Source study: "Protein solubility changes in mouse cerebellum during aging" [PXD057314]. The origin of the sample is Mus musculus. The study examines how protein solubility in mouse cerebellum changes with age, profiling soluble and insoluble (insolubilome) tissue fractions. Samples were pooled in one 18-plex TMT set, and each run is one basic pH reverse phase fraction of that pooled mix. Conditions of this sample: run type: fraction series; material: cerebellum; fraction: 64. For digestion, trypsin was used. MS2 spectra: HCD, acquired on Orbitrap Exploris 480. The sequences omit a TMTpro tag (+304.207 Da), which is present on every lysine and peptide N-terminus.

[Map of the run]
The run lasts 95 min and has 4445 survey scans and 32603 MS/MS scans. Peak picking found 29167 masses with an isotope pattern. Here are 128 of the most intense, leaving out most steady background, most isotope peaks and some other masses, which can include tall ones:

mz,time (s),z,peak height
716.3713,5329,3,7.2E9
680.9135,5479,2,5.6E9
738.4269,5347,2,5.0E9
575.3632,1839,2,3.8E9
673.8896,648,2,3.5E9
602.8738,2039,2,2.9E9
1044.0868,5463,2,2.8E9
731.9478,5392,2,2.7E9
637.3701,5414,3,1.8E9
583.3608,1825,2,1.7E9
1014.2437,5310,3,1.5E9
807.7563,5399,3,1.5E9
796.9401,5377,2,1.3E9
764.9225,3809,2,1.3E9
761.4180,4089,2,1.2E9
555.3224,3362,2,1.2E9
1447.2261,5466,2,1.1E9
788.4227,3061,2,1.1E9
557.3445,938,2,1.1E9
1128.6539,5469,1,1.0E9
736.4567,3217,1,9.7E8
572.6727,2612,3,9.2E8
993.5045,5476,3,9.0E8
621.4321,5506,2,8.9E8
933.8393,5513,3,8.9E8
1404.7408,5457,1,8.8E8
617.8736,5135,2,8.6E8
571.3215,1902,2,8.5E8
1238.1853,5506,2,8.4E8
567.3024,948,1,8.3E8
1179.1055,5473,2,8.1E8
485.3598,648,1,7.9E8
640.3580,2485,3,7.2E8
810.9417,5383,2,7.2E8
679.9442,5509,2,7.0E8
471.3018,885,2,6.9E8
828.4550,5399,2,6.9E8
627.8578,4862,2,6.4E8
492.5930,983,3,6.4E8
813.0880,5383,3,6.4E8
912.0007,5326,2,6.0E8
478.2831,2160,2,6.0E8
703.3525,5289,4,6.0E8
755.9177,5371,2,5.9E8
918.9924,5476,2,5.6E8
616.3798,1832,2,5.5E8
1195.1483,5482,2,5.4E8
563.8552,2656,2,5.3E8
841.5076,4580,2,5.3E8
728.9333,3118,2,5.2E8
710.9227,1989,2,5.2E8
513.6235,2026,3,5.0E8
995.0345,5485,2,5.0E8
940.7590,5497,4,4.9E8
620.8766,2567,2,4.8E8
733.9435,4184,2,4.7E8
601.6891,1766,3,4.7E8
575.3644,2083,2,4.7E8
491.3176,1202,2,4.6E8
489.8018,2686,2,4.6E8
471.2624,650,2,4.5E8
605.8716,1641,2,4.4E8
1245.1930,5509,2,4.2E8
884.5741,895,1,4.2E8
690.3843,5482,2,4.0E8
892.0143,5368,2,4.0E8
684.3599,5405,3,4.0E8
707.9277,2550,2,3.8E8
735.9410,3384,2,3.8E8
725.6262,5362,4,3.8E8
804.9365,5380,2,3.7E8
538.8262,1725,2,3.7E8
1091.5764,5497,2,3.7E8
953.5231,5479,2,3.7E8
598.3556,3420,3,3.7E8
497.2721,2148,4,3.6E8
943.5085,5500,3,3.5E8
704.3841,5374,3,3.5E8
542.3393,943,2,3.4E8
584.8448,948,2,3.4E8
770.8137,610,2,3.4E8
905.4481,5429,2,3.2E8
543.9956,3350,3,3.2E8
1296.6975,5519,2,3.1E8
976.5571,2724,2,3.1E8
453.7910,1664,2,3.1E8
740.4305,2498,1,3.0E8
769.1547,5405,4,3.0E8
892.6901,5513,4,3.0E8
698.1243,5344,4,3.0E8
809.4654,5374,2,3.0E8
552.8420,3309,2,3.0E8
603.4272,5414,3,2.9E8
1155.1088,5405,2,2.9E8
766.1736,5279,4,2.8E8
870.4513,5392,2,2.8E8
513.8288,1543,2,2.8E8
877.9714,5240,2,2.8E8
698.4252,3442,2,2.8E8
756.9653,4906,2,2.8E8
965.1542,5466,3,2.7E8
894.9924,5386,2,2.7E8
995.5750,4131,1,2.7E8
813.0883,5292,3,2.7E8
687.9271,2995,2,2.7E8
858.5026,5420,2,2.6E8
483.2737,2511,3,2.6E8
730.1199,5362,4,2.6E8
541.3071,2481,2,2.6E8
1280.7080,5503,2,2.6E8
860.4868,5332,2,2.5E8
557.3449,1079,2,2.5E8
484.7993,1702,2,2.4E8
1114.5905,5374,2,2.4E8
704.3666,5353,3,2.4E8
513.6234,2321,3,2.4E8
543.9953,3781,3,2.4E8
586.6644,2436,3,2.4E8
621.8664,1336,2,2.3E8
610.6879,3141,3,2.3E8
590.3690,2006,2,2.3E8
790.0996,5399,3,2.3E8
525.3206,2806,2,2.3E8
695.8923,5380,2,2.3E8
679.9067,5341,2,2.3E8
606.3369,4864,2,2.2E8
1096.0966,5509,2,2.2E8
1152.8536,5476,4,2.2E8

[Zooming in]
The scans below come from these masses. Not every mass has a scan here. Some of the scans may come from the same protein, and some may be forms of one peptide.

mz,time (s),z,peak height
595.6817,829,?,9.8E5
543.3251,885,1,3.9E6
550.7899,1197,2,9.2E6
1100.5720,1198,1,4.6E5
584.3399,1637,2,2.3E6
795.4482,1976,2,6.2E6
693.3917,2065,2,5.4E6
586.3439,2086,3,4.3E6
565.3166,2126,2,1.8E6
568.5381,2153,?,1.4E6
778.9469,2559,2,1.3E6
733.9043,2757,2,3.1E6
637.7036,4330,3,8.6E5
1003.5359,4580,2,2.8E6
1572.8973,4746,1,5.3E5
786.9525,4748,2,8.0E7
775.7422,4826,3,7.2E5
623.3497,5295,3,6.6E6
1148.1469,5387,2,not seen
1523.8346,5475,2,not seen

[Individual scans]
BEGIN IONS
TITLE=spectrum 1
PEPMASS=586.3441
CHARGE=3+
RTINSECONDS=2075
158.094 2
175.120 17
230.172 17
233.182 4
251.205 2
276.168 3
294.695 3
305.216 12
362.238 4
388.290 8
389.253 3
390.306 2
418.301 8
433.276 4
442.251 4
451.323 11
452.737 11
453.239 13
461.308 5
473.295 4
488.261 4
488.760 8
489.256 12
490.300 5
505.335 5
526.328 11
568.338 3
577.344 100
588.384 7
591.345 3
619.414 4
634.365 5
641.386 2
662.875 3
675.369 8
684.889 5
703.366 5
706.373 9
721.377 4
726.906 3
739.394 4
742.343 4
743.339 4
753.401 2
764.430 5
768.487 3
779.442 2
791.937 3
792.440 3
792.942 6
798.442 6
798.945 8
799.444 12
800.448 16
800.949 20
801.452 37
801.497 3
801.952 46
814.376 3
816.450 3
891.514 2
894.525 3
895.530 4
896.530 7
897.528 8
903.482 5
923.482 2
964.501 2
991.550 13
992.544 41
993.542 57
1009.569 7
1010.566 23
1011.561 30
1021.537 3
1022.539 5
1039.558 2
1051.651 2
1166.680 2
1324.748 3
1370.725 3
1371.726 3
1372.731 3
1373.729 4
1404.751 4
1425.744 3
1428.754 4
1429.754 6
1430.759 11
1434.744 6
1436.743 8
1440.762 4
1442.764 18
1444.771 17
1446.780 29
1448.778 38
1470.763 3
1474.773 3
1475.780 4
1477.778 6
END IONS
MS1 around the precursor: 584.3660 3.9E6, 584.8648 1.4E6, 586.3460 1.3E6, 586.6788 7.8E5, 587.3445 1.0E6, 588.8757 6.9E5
Proposed peptide: GAGTDEKTLTR
Conf.: very likely
Could also be: none close
From: Annexin (Anxa6, Q99JX6)
Ions assigned:
158.094: y1-NH3+
175.120: y1+
276.168: y2+
305.216: intact tag
362.238: b1+
389.253: y3+
433.276: b2+
442.251: y9+++
490.300: b3+
526.328: y6++
591.345: b4+
634.365: b7++
662.875: y9++
684.889: b8++
706.373: b5+
1051.651: y6+
1166.680: y7+
1324.748: y9+

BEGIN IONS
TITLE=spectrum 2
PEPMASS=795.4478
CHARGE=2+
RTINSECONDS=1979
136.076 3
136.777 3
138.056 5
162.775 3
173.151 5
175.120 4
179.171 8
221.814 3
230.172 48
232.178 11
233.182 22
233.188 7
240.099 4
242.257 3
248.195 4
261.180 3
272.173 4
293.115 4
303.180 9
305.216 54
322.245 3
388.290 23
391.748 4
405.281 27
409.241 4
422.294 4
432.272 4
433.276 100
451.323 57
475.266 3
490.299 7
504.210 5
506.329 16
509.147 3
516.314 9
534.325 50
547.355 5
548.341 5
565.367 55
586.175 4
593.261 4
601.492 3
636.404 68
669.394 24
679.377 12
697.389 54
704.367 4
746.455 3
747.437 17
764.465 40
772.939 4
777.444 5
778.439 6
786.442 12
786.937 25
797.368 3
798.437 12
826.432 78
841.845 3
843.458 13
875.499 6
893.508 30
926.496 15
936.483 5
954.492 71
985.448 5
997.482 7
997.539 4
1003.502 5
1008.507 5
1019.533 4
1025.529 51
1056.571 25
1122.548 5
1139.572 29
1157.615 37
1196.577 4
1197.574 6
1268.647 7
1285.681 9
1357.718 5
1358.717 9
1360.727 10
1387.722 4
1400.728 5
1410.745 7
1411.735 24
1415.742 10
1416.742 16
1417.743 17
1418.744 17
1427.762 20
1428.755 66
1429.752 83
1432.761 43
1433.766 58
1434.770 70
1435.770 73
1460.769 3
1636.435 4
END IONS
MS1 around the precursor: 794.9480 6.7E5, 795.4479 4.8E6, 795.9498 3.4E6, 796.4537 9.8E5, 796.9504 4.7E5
Proposed peptide: QTYEQANK
Conf.: near certain
Could also be: none close
From: Disks large homolog 3 (Dlg3, P70175)
Ions assigned:
136.076: Y immonium
293.115: internal YE
305.216: intact tag
405.281: a1+
433.276: b1+
451.323: y1+
506.329: a2+
516.314: b2-H2O+
534.325: b2+
547.355: y2-H2O+
548.341: y2-NH3+
565.367: y2+
636.404: y3+
669.394: a3+
679.377: b3-H2O+
697.389: b3+
746.455: y4-H2O+
747.437: y4-NH3+
764.465: y4+
786.442: precursor-H2O++
786.937: precursor-NH3++
798.437: a4+
826.432: b4+
875.499: y5-H2O+
893.508: y5+
926.496: a5+
936.483: b5-H2O+
954.492: b5+
997.539: a6+
1008.507: b6-NH3+
1025.529: b6+
1056.571: y6+
1122.548: b7-NH3+
1139.572: b7+
1157.615: y7+

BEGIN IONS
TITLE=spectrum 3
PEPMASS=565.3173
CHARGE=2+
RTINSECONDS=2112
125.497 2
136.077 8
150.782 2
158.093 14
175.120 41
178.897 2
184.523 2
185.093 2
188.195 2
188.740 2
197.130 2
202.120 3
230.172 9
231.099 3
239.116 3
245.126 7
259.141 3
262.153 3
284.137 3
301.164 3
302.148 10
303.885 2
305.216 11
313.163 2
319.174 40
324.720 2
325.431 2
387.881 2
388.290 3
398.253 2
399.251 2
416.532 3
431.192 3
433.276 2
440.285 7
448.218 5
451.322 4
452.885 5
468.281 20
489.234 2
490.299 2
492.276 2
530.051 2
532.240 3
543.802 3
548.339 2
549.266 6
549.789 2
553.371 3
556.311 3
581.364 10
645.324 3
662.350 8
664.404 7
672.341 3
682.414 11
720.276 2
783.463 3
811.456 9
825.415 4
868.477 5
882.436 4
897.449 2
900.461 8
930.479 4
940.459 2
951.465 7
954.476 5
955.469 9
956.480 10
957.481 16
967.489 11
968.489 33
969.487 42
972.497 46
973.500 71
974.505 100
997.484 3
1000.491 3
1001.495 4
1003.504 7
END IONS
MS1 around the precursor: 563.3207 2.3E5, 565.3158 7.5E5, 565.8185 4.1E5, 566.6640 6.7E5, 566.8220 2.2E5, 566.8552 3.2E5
Proposed peptide: YLTEGSR
Conf.: near certain
Could also be: none close
From: Nuclear factor of activated T-cells 5 (Nfat5, Q9WV30)
Ions assigned:
136.077: Y immonium
158.093: y1-NH3+
175.120: y1+
245.126: y2-NH3+
262.153: y2+
301.164: y3-H2O+
302.148: y3-NH3+
305.216: intact tag
319.174: y3+
431.192: y4-NH3+
440.285: a1+
448.218: y4+
468.281: b1+
532.240: y5-NH3+
549.266: y5+
553.371: a2+
556.311: precursor-H2O++
581.364: b2+
645.324: y6-NH3+
662.350: y6+
664.404: b3-H2O+
682.414: b3+
783.463: a4+
811.456: b4+
868.477: b5+

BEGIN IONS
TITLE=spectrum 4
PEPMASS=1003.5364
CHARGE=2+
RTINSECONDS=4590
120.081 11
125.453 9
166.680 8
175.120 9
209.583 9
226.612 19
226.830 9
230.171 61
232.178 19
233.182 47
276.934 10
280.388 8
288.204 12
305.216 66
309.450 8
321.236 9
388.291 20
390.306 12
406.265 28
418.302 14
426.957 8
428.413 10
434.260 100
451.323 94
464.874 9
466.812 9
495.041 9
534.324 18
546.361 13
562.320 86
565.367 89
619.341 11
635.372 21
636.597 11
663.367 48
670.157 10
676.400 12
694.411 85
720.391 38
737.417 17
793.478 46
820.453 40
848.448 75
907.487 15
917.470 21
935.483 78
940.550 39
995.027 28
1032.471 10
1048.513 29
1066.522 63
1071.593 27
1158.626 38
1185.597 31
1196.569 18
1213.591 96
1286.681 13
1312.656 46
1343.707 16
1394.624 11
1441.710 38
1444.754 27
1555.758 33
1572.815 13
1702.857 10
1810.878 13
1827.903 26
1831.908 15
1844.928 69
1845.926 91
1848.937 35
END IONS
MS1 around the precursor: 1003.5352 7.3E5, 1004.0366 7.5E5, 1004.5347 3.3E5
Proposed peptide: EQTGQSMFVENK
Conf.: near certain
Could also be: none close
From: G-protein coupled receptor family C group 5 member C (Gprc5c, Q8K3J9)
Ions assigned:
120.081: F immonium
305.216: intact tag
406.265: a1+
434.260: b1+
451.323: y1+
534.324: a2+
562.320: b2+
565.367: y2+
635.372: a3+
663.367: b3+
676.400: y3-H2O+
694.411: y3+
720.391: b4+
793.478: y4+
820.453: a5+
848.448: b5+
907.487: a6+
917.470: b6-H2O+
935.483: b6+
940.550: y5+
995.027: precursor-NH3++
1048.513: b7-H2O+
1066.522: b7+
1071.593: y6+
1158.626: y7+
1185.597: a8+
1196.569: b8-NH3+
1213.591: b8+
1286.681: y8+
1312.656: b9+
1343.707: y9+
1441.710: b10+
1444.754: y10+
1555.758: b11+
1572.815: y11+

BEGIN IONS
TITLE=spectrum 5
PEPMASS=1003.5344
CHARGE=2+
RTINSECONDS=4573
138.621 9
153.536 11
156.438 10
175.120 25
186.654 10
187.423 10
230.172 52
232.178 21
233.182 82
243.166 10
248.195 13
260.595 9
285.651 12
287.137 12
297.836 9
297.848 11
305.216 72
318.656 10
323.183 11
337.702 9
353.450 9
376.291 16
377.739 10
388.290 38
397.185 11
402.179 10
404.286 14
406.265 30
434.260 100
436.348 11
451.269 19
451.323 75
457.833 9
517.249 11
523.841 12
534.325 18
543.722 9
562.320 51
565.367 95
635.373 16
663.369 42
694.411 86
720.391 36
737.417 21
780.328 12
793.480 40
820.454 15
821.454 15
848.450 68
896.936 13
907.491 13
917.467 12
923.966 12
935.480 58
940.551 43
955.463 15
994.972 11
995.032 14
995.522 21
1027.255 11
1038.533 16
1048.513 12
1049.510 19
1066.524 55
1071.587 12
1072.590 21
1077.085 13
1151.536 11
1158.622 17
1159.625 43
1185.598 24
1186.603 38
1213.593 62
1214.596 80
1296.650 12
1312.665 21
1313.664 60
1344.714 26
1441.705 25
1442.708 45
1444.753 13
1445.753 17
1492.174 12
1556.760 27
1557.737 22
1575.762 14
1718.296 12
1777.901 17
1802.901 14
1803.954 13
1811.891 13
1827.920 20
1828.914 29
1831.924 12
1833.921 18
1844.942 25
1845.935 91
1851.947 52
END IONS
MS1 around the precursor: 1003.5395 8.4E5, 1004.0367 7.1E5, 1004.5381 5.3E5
Same precursor as scan 4 and at about the same time. Recurring here: scan 4's y1+, y2+, y3+, y4+, y5+, y6+, y7+ and y10+.
Proposed peptide: EQTGQSMFVENK
Conf.: near certain
Could also be: none close
From: G-protein coupled receptor family C group 5 member C (Gprc5c, Q8K3J9)
Ions assigned:
287.137: internal QTG
305.216: intact tag
406.265: a1+
434.260: b1+
451.323: y1+
534.325: a2+
562.320: b2+
565.367: y2+
635.373: a3+
663.369: b3+
694.411: y3+
720.391: b4+
793.480: y4+
820.454: a5+
821.454: a5+ 13C
848.450: b5+
907.491: a6+
917.467: b6-H2O+
935.480: b6+
940.551: y5+
995.032: precursor-NH3++
1038.533: a7+
1048.513: b7-H2O+
1066.524: b7+
1071.587: y6+
1158.622: y7+
1185.598: a8+
1213.593: b8+
1214.596: b8+ 13C
1312.665: b9+
1441.705: b10+
1444.753: y10+
1445.753: y10+ 13C

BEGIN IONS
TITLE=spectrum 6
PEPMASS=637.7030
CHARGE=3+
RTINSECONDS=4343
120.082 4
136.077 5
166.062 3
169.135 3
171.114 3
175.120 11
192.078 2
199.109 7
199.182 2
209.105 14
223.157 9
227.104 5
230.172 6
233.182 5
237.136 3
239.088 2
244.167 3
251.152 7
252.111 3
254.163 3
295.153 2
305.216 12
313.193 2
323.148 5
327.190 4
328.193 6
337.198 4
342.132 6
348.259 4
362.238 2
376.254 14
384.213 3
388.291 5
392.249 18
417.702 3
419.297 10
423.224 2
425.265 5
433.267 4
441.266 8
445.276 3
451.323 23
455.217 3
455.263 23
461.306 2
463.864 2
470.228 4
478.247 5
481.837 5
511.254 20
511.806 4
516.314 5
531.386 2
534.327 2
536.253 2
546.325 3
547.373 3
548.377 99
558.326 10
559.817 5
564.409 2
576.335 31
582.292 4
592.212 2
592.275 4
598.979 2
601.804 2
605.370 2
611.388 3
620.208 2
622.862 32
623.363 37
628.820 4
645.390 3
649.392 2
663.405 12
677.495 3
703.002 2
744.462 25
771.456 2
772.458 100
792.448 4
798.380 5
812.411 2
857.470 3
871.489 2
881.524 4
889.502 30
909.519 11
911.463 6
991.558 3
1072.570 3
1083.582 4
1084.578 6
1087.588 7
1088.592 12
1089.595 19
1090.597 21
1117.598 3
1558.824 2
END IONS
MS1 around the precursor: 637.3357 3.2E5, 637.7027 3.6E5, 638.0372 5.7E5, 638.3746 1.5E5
Proposed peptide: SPSPVHLPEDPK
Conf.: near certain
Could also be: none close
From: La-related protein 4B (Larp4b, Q6A0A2)
Ions assigned:
199.109: internal PE-CO
223.157: internal HL-CO
227.104: internal PE
237.136: internal VH
251.152: internal HL
305.216: intact tag
342.132: internal PED
392.249: b1+
451.323: y1+
455.217: internal LPED
455.263: b6++
461.306: a2+
511.806: b7++
548.377: y2+
558.326: b3-H2O+
576.335: b3+
645.390: y3-H2O+
663.405: y3+
744.462: a5+
772.458: b5+
792.448: y4+
871.489: y5-H2O+
881.524: a6+
889.502: y5+
909.519: b6+

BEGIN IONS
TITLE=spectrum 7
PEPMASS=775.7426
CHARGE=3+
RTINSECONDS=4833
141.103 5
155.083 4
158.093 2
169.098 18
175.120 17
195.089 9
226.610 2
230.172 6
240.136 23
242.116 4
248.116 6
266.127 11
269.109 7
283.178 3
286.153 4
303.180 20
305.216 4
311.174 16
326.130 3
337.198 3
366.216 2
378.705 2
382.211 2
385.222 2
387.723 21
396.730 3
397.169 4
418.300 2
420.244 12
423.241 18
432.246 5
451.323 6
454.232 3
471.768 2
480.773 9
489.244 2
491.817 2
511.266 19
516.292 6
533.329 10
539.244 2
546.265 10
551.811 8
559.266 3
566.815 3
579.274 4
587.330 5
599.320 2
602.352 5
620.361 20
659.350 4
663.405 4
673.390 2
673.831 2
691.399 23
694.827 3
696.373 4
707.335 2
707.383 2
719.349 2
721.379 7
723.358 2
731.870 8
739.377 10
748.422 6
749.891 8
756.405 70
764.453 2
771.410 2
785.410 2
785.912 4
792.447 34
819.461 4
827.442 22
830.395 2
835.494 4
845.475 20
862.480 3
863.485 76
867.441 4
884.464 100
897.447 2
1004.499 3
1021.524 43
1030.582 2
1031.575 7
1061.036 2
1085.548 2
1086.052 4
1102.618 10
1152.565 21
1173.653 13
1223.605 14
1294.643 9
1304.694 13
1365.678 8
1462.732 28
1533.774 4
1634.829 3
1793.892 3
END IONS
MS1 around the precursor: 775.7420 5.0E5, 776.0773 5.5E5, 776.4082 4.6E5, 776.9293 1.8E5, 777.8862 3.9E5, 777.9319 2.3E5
Proposed peptide: DLSATAPAAAMHGAPLGGEQR
Conf.: near certain
Could also be: none close
From: Zinc finger protein ZIC 5 (Zic5, Q7TQ40)
Ions assigned:
141.103: internal AP-CO
158.093: y1-NH3+
169.098: internal AP
175.120: y1+
195.089: internal HG
240.136: internal APA
266.127: internal HGA
269.109: internal MH
286.153: y2-NH3+
303.180: y2+
305.216: intact tag
311.174: internal APAA
326.130: internal MHG
378.705: y7++
397.169: internal AMHG
420.244: b1+
454.232: internal PLGGE
489.244: y4+
511.266: y10++
533.329: b2+
546.265: y5+
579.274: internal PAAAMH
602.352: b3-H2O+
620.361: b3+
659.350: y6+
663.405: a4+
673.390: b4-H2O+
691.399: b4+
721.379: b12++
723.358: y15-NH3++
731.870: y15++
739.377: y7-NH3+
749.891: b13++
756.405: y7+
764.453: a5+
785.410: b14++
785.912: b14++ 13C
792.447: b5+
827.442: y8+
835.494: a6+
845.475: b6-H2O+
863.485: b6+
867.441: y9-NH3+
884.464: y9+
1004.499: y10-NH3+
1021.524: y10+
1031.575: b8+
1102.618: b9+
1152.565: y11+
1173.653: b10+
1223.605: y12+
1294.643: y13+
1304.694: b11+
1365.678: y14+
1462.732: y15+
1533.774: y16+
1634.829: y17+

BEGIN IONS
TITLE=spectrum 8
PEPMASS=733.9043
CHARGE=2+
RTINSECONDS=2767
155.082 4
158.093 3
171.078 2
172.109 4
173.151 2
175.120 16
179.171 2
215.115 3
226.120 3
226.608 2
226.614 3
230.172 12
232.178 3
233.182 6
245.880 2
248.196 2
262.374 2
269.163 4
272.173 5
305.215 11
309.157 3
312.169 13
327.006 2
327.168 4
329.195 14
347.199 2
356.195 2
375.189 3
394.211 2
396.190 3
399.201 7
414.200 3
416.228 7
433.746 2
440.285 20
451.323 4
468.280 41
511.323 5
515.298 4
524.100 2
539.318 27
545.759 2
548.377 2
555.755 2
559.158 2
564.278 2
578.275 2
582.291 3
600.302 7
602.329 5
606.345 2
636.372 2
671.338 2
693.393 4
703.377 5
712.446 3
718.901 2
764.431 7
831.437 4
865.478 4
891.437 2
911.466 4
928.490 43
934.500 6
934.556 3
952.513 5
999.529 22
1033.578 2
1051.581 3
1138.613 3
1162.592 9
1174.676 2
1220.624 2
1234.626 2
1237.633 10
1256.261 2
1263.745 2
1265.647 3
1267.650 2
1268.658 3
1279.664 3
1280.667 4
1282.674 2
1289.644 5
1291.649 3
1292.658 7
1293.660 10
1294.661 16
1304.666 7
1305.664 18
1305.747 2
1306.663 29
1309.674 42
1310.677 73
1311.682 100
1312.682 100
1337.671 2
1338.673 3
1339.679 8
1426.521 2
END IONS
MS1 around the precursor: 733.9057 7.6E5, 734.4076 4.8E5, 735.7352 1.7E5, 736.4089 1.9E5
Proposed peptide: YAPGATSVSPGR
Conf.: near certain
Could also be: none close
From: Sacsin (Sacs, Q9JLC8)
Ions assigned:
158.093: y1-NH3+
175.120: y1+
215.115: y2-NH3+
226.120: internal APG
305.215: intact tag
312.169: y3-NH3+
327.168: internal PGAT
329.195: y3+
375.189: internal TSVS
399.201: y4-NH3+
414.200: internal PGATS
416.228: y4+
440.285: a1+
468.280: b1+
511.323: a2+
515.298: y5+
539.318: b2+
602.329: y6+
636.372: b3+
693.393: b4+
703.377: y7+
764.431: b5+
831.437: y9+
865.478: b6+
911.466: y10-NH3+
928.490: y10+
934.500: b7-H2O+
952.513: b7+
999.529: y11+
1033.578: b8-H2O+
1051.581: b8+
1138.613: b9+

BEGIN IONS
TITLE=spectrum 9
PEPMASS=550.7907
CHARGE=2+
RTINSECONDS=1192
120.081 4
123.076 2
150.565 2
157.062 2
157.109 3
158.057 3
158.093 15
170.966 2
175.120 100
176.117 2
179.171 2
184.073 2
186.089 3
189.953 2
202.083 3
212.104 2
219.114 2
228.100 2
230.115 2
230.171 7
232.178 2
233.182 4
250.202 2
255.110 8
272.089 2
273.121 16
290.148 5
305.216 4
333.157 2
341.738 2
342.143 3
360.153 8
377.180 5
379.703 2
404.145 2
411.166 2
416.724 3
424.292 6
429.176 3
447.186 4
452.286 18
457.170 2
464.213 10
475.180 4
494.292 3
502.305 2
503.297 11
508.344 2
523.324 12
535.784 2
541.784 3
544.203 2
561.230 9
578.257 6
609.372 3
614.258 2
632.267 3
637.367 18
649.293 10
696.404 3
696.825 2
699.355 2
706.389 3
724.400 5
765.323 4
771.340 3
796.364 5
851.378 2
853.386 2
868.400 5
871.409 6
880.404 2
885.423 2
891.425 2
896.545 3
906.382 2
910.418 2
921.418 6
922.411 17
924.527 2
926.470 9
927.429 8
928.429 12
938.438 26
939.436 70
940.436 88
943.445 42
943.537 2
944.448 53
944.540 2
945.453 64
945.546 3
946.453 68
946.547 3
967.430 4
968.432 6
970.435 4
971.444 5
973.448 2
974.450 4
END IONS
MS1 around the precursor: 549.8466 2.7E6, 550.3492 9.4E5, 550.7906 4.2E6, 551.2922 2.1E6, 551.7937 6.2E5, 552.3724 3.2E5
Proposed peptide: FANSSDR
Conf.: near certain
Could also be: none close
From: Zinc finger protein ZIC 5 (Zic5, Q7TQ40) (or a close relative)
Ions assigned:
120.081: F immonium
157.109: y1-H2O+
158.093: y1-NH3+
175.120: y1+
273.121: y2-NH3+
290.148: y2+
305.216: intact tag
360.153: y3-NH3+
377.180: y3+
404.145: internal NSSD
424.292: a1+
447.186: y4-NH3+
452.286: b1+
464.213: y4+
523.324: b2+
541.784: precursor-H2O++
561.230: y5-NH3+
578.257: y5+
609.372: a3+
632.267: y6-NH3+
637.367: b3+
649.293: y6+
696.404: a4+
706.389: b4-H2O+
724.400: b4+

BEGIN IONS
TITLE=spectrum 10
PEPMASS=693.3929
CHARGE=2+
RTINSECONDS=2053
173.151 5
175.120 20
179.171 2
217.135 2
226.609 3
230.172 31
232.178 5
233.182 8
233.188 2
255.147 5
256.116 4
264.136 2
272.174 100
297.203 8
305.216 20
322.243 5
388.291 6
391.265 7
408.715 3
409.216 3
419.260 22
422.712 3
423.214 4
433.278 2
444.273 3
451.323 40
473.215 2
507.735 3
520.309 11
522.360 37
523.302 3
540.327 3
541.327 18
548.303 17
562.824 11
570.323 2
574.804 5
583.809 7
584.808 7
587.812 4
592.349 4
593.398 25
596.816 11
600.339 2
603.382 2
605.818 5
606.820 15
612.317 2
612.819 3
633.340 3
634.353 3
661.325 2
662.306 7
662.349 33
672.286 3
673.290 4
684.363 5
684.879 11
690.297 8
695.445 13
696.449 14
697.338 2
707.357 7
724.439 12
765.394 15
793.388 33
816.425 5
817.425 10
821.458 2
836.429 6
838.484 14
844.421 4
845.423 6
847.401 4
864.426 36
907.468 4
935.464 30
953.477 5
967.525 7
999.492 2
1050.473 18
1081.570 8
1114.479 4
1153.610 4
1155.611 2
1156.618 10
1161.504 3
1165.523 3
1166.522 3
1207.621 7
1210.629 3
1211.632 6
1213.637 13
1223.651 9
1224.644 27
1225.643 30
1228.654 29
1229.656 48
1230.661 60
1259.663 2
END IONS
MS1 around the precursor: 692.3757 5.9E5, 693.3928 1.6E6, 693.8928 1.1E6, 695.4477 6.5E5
Proposed peptide: NENMAAK
Conf.: near certain
Could also be: none close
From: Guanine nucleotide-binding protein subunit beta-5 (Gnb5, P62881)
Ions assigned:
305.216: intact tag
391.265: a1+
419.260: b1+
451.323: y1+
520.309: a2+
522.360: y2+
548.303: b2+
593.398: y3+
634.353: a3+
662.349: b3+
684.879: precursor-NH3++
724.439: y4+
765.394: a4+
793.388: b4+
821.458: y5-NH3+
836.429: a5+
838.484: y5+
847.401: b5-NH3+
864.426: b5+
907.468: a6+
935.464: b6+
967.525: y6+

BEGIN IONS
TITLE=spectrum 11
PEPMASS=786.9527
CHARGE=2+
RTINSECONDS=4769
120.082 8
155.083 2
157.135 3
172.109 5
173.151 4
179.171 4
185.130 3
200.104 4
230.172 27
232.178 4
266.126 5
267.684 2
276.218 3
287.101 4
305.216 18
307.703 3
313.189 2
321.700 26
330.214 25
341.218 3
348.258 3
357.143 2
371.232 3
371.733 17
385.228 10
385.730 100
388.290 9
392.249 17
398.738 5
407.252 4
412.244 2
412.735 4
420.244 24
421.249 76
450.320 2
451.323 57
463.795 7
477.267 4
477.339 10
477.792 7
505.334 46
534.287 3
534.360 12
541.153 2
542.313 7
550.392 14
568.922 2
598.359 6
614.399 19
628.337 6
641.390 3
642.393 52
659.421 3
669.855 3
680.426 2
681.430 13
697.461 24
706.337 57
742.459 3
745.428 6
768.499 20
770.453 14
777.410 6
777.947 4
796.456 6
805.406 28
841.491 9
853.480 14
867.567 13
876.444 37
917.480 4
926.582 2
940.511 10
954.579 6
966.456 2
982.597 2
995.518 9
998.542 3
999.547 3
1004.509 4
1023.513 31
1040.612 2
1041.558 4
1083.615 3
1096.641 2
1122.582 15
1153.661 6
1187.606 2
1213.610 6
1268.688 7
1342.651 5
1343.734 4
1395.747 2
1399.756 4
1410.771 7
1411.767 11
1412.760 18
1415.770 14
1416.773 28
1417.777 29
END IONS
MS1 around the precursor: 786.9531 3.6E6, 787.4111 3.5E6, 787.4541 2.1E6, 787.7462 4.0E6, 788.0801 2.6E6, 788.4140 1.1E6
Proposed peptide: DGGGDVAFVK
Conf.: near certain
Could also be: none close
From: Serotransferrin (Tf, Q921I1)
Ions assigned:
120.082: F immonium
287.101: internal GGGD
305.216: intact tag
392.249: a1+
420.244: b1+
451.323: y1+
477.267: b2+
534.287: b3+
550.392: y2+
697.461: y3+
706.337: b5+
768.499: y4+
777.410: a6+
777.947: precursor-H2O++
805.406: b6+
867.567: y5+
876.444: b7+
982.597: y6+
995.518: a8+
1023.513: b8+
1096.641: y8+
1122.582: b9+
1153.661: y9+

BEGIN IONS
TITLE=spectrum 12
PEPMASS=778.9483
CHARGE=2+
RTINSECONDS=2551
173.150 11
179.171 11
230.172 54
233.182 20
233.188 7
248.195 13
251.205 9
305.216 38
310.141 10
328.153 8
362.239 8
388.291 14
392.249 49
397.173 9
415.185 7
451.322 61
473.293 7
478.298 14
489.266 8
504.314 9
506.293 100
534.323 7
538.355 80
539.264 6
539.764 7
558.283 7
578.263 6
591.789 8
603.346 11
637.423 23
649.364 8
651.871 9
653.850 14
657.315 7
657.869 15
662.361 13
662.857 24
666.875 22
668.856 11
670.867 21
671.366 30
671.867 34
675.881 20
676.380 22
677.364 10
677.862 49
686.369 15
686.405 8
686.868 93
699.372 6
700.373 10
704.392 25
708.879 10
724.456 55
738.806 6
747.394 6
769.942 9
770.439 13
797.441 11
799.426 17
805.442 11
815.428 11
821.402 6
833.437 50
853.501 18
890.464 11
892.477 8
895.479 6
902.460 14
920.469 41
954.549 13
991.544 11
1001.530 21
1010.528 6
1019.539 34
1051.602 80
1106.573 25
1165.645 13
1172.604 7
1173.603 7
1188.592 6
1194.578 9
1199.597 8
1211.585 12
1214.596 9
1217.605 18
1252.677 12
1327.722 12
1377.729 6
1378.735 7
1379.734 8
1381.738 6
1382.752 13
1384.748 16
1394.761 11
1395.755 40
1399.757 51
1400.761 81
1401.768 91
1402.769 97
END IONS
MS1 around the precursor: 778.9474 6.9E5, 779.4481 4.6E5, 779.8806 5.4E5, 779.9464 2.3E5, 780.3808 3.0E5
Proposed peptide: SNPTESVSK
Conf.: near certain
Could also be: none close
From: Motile sperm domain-containing protein 2 (Mospd2, Q9CWP6)
Ions assigned:
305.216: intact tag
310.141: internal PTE-H2O
328.153: internal PTE
392.249: b1+
415.185: internal PTES
451.322: y1+
478.298: a2+
489.266: b2-NH3+
506.293: b2+
538.355: y2+
603.346: b3+
637.423: y3+
704.392: b4+
724.456: y4+
769.942: precursor-H2O++
770.439: precursor-NH3++
805.442: a5+
815.428: b5-H2O+
833.437: b5+
853.501: y5+
892.477: a6+
902.460: b6-H2O+
920.469: b6+
954.549: y6+
991.544: a7+
1001.530: b7-H2O+
1019.539: b7+
1051.602: y7+
1106.573: b8+
1165.645: y8+

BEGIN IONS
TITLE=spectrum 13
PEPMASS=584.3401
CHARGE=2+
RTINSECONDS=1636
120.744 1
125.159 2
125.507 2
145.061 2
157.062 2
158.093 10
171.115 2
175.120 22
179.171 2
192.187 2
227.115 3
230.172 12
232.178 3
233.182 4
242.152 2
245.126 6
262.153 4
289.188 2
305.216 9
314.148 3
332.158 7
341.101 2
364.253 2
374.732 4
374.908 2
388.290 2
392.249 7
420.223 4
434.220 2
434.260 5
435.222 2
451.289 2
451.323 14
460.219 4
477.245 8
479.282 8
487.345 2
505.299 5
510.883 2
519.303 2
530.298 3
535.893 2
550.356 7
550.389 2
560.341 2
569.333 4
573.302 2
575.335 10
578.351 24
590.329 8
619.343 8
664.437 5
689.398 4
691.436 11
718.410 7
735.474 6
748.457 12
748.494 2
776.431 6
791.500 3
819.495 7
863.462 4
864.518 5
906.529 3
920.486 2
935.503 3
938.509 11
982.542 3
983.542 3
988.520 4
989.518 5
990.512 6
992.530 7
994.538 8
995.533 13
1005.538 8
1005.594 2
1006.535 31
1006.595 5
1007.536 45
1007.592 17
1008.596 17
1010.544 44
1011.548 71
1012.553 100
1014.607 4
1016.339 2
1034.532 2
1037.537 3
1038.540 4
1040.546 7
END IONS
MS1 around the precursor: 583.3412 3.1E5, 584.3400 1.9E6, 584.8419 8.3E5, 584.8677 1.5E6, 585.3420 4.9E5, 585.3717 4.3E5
Proposed peptide: SSVIGASSR
Conf.: near certain
Could also be: none close
From: Phosducin-like protein (Pdcl, Q9DBX2)
Ions assigned:
158.093: y1-NH3+
175.120: y1+
242.152: internal IGA
245.126: y2-NH3+
262.153: y2+
305.216: intact tag
332.158: y3-NH3+
364.253: a1+
392.249: b1+
420.223: y4+
451.289: a2+
460.219: y5-NH3+
477.245: y5+
479.282: b2+
550.356: a3+
560.341: b3-H2O+
573.302: y6-NH3+
575.335: precursor-H2O++
578.351: b3+
590.329: y6+
689.398: y7+
691.436: b4+
748.457: b5+
776.431: y8+
791.500: a6+
819.495: b6+
906.529: b7+

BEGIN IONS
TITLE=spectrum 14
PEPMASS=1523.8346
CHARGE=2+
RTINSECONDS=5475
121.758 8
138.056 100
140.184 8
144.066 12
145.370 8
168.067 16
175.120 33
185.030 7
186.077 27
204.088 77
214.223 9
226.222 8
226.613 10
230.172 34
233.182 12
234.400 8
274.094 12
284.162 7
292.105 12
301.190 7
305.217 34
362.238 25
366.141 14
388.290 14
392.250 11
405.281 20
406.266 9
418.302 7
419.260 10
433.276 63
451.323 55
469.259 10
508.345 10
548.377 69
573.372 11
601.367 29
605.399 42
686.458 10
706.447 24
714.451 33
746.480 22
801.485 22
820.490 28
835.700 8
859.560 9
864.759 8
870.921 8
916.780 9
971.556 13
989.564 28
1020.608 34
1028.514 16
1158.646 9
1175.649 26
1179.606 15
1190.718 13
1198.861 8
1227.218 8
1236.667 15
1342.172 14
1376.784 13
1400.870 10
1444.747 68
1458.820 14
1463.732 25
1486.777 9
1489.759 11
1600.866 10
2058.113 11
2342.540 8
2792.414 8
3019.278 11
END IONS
Proposed peptide: GAPAISSTPAEAELAGEGISINTGPK
Conf.: near certain
Could also be: none close
From: Phosducin-like protein (Pdcl, Q9DBX2)
Ions assigned:
305.217: intact tag
362.238: b1+
405.281: a2+
433.276: b2+
451.323: y1+
548.377: y2+
573.372: a4+
601.367: b4+
605.399: y3+
686.458: a5+
706.447: y4+
714.451: b5+
801.485: b6+
820.490: y5+
971.556: b8-H2O+
989.564: b8+
1020.608: y7+
1190.718: y9+
1376.784: y11+
1486.777: b13+
2058.113: y18+

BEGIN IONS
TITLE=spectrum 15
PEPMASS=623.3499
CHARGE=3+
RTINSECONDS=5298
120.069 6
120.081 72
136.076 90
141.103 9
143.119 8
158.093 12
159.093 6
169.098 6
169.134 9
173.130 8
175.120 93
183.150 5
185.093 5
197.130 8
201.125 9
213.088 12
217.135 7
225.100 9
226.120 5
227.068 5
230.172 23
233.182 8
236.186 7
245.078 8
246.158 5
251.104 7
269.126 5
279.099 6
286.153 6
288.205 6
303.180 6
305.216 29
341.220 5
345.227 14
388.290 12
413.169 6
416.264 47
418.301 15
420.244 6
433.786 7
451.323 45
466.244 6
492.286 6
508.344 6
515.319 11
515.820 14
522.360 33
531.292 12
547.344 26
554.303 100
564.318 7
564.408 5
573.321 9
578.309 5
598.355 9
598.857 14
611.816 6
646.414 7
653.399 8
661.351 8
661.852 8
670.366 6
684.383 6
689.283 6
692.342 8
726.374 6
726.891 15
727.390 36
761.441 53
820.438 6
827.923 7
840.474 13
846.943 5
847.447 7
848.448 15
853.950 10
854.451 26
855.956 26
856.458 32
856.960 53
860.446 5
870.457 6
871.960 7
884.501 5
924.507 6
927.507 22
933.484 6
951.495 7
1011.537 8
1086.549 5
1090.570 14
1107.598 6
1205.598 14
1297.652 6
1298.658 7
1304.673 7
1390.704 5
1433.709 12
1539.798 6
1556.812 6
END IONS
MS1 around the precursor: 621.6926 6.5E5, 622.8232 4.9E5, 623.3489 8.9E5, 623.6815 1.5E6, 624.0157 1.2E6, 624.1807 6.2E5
Proposed peptide: LEVDYSIGRDIQR
Conf.: near certain
Could also be: none close
From: COP9 signalosome complex subunit 7a (Cops7a, Q9CZ04)
Ions assigned:
136.076: Y immonium
158.093: y1-NH3+
173.130: internal SI-CO
175.120: y1+
201.125: internal SI
251.104: internal YS
279.099: internal DY
286.153: y2-NH3+
303.180: y2+
305.216: intact tag
416.264: y3+
418.301: b1+
420.244: y7-H2O++
531.292: y4+
547.344: b2+
554.303: y9++
611.816: y10++
646.414: b3+
661.351: y11++
661.852: y11++ 13C
670.366: y5-NH3+
726.891: b10++
727.390: y6-NH3+
761.441: b4+
840.474: y7-NH3+
924.507: b5+
927.507: y8-NH3+
1011.537: b6+
1090.570: y9-NH3+
1107.598: y9+
1205.598: y10-NH3+
1304.673: y11-NH3+
1433.709: y12-NH3+

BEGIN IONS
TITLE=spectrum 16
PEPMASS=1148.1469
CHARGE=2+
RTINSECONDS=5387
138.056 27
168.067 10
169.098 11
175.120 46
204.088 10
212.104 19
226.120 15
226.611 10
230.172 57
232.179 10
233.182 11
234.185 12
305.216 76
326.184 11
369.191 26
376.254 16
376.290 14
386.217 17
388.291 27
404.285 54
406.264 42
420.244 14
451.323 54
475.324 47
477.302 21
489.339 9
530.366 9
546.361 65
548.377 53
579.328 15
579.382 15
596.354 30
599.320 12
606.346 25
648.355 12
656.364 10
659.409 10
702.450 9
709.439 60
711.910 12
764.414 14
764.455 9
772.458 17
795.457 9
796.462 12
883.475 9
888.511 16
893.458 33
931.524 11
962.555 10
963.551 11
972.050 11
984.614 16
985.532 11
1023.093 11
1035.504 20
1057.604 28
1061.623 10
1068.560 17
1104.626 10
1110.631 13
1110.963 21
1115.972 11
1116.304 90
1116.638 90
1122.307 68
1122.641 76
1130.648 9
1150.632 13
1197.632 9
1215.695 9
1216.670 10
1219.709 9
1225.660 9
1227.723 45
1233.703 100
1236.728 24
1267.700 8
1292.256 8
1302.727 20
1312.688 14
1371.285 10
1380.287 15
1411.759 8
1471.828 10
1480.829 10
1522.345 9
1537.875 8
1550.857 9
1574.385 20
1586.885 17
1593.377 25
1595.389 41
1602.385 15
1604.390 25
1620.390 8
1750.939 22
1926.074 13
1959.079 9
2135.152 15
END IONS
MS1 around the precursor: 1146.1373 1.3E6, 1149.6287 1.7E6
Proposed peptide: VAAPEIVSGVSGESEQK
Conf.: near certain
Could also be: none close
From: Nuclear valosin-containing protein-like (Nvl, Q9DBY8)
Ions assigned:
305.216: intact tag
376.290: a1+
404.285: b1+
451.323: y1+
475.324: b2+
546.361: b3+
579.382: y2+
772.458: b5+
795.457: y4+
984.614: b7+
1068.560: y7+
1227.723: b10+

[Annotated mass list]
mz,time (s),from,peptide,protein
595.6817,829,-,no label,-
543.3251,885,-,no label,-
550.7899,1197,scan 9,FANSSDR,Zic5 (or a close relative)
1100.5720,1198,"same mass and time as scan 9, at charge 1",FANSSDR,Zic5 (or a close relative)
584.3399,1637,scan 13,SSVIGASSR,Pdcl
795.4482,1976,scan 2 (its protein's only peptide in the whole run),QTYEQANK,Dlg3 (rests on one peptide)
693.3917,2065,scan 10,NENMAAK,Gnb5
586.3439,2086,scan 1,GAGTDEKTLTR,Anxa6
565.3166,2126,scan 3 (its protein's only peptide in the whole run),YLTEGSR,Nfat5 (rests on one peptide)
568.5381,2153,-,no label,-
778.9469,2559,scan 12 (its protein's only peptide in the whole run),SNPTESVSK,Mospd2 (rests on one peptide)
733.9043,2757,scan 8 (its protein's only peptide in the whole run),YAPGATSVSPGR,Sacs (rests on one peptide)
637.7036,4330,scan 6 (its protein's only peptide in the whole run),SPSPVHLPEDPK,Larp4b (rests on one peptide)
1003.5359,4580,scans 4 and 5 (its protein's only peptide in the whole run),EQTGQSMFVENK,Gprc5c (rests on one peptide)
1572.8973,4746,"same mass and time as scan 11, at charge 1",DGGGDVAFVK,Tf
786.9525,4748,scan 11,DGGGDVAFVK,Tf
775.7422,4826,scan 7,DLSATAPAAAMHGAPLGGEQR,Zic5
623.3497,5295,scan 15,LEVDYSIGRDIQR,Cops7a
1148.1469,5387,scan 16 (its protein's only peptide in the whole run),VAAPEIVSGVSGESEQK,Nvl (rests on one peptide)
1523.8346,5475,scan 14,GAPAISSTPAEAELAGEGISINTGPK,Pdcl

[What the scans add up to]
- Scans 7 and 9: 2 peptides of Zinc finger protein ZIC 5 (Zic5, Q7TQ40). These scans cover residues 179-199 and 491-497 of its 622 residues. 1 of the peptides could also come from a close relative.
- Scans 13 and 14: 2 peptides of Phosducin-like protein (Pdcl, Q9DBX2). These scans cover residues 35-60 and 219-227 of its 301 residues.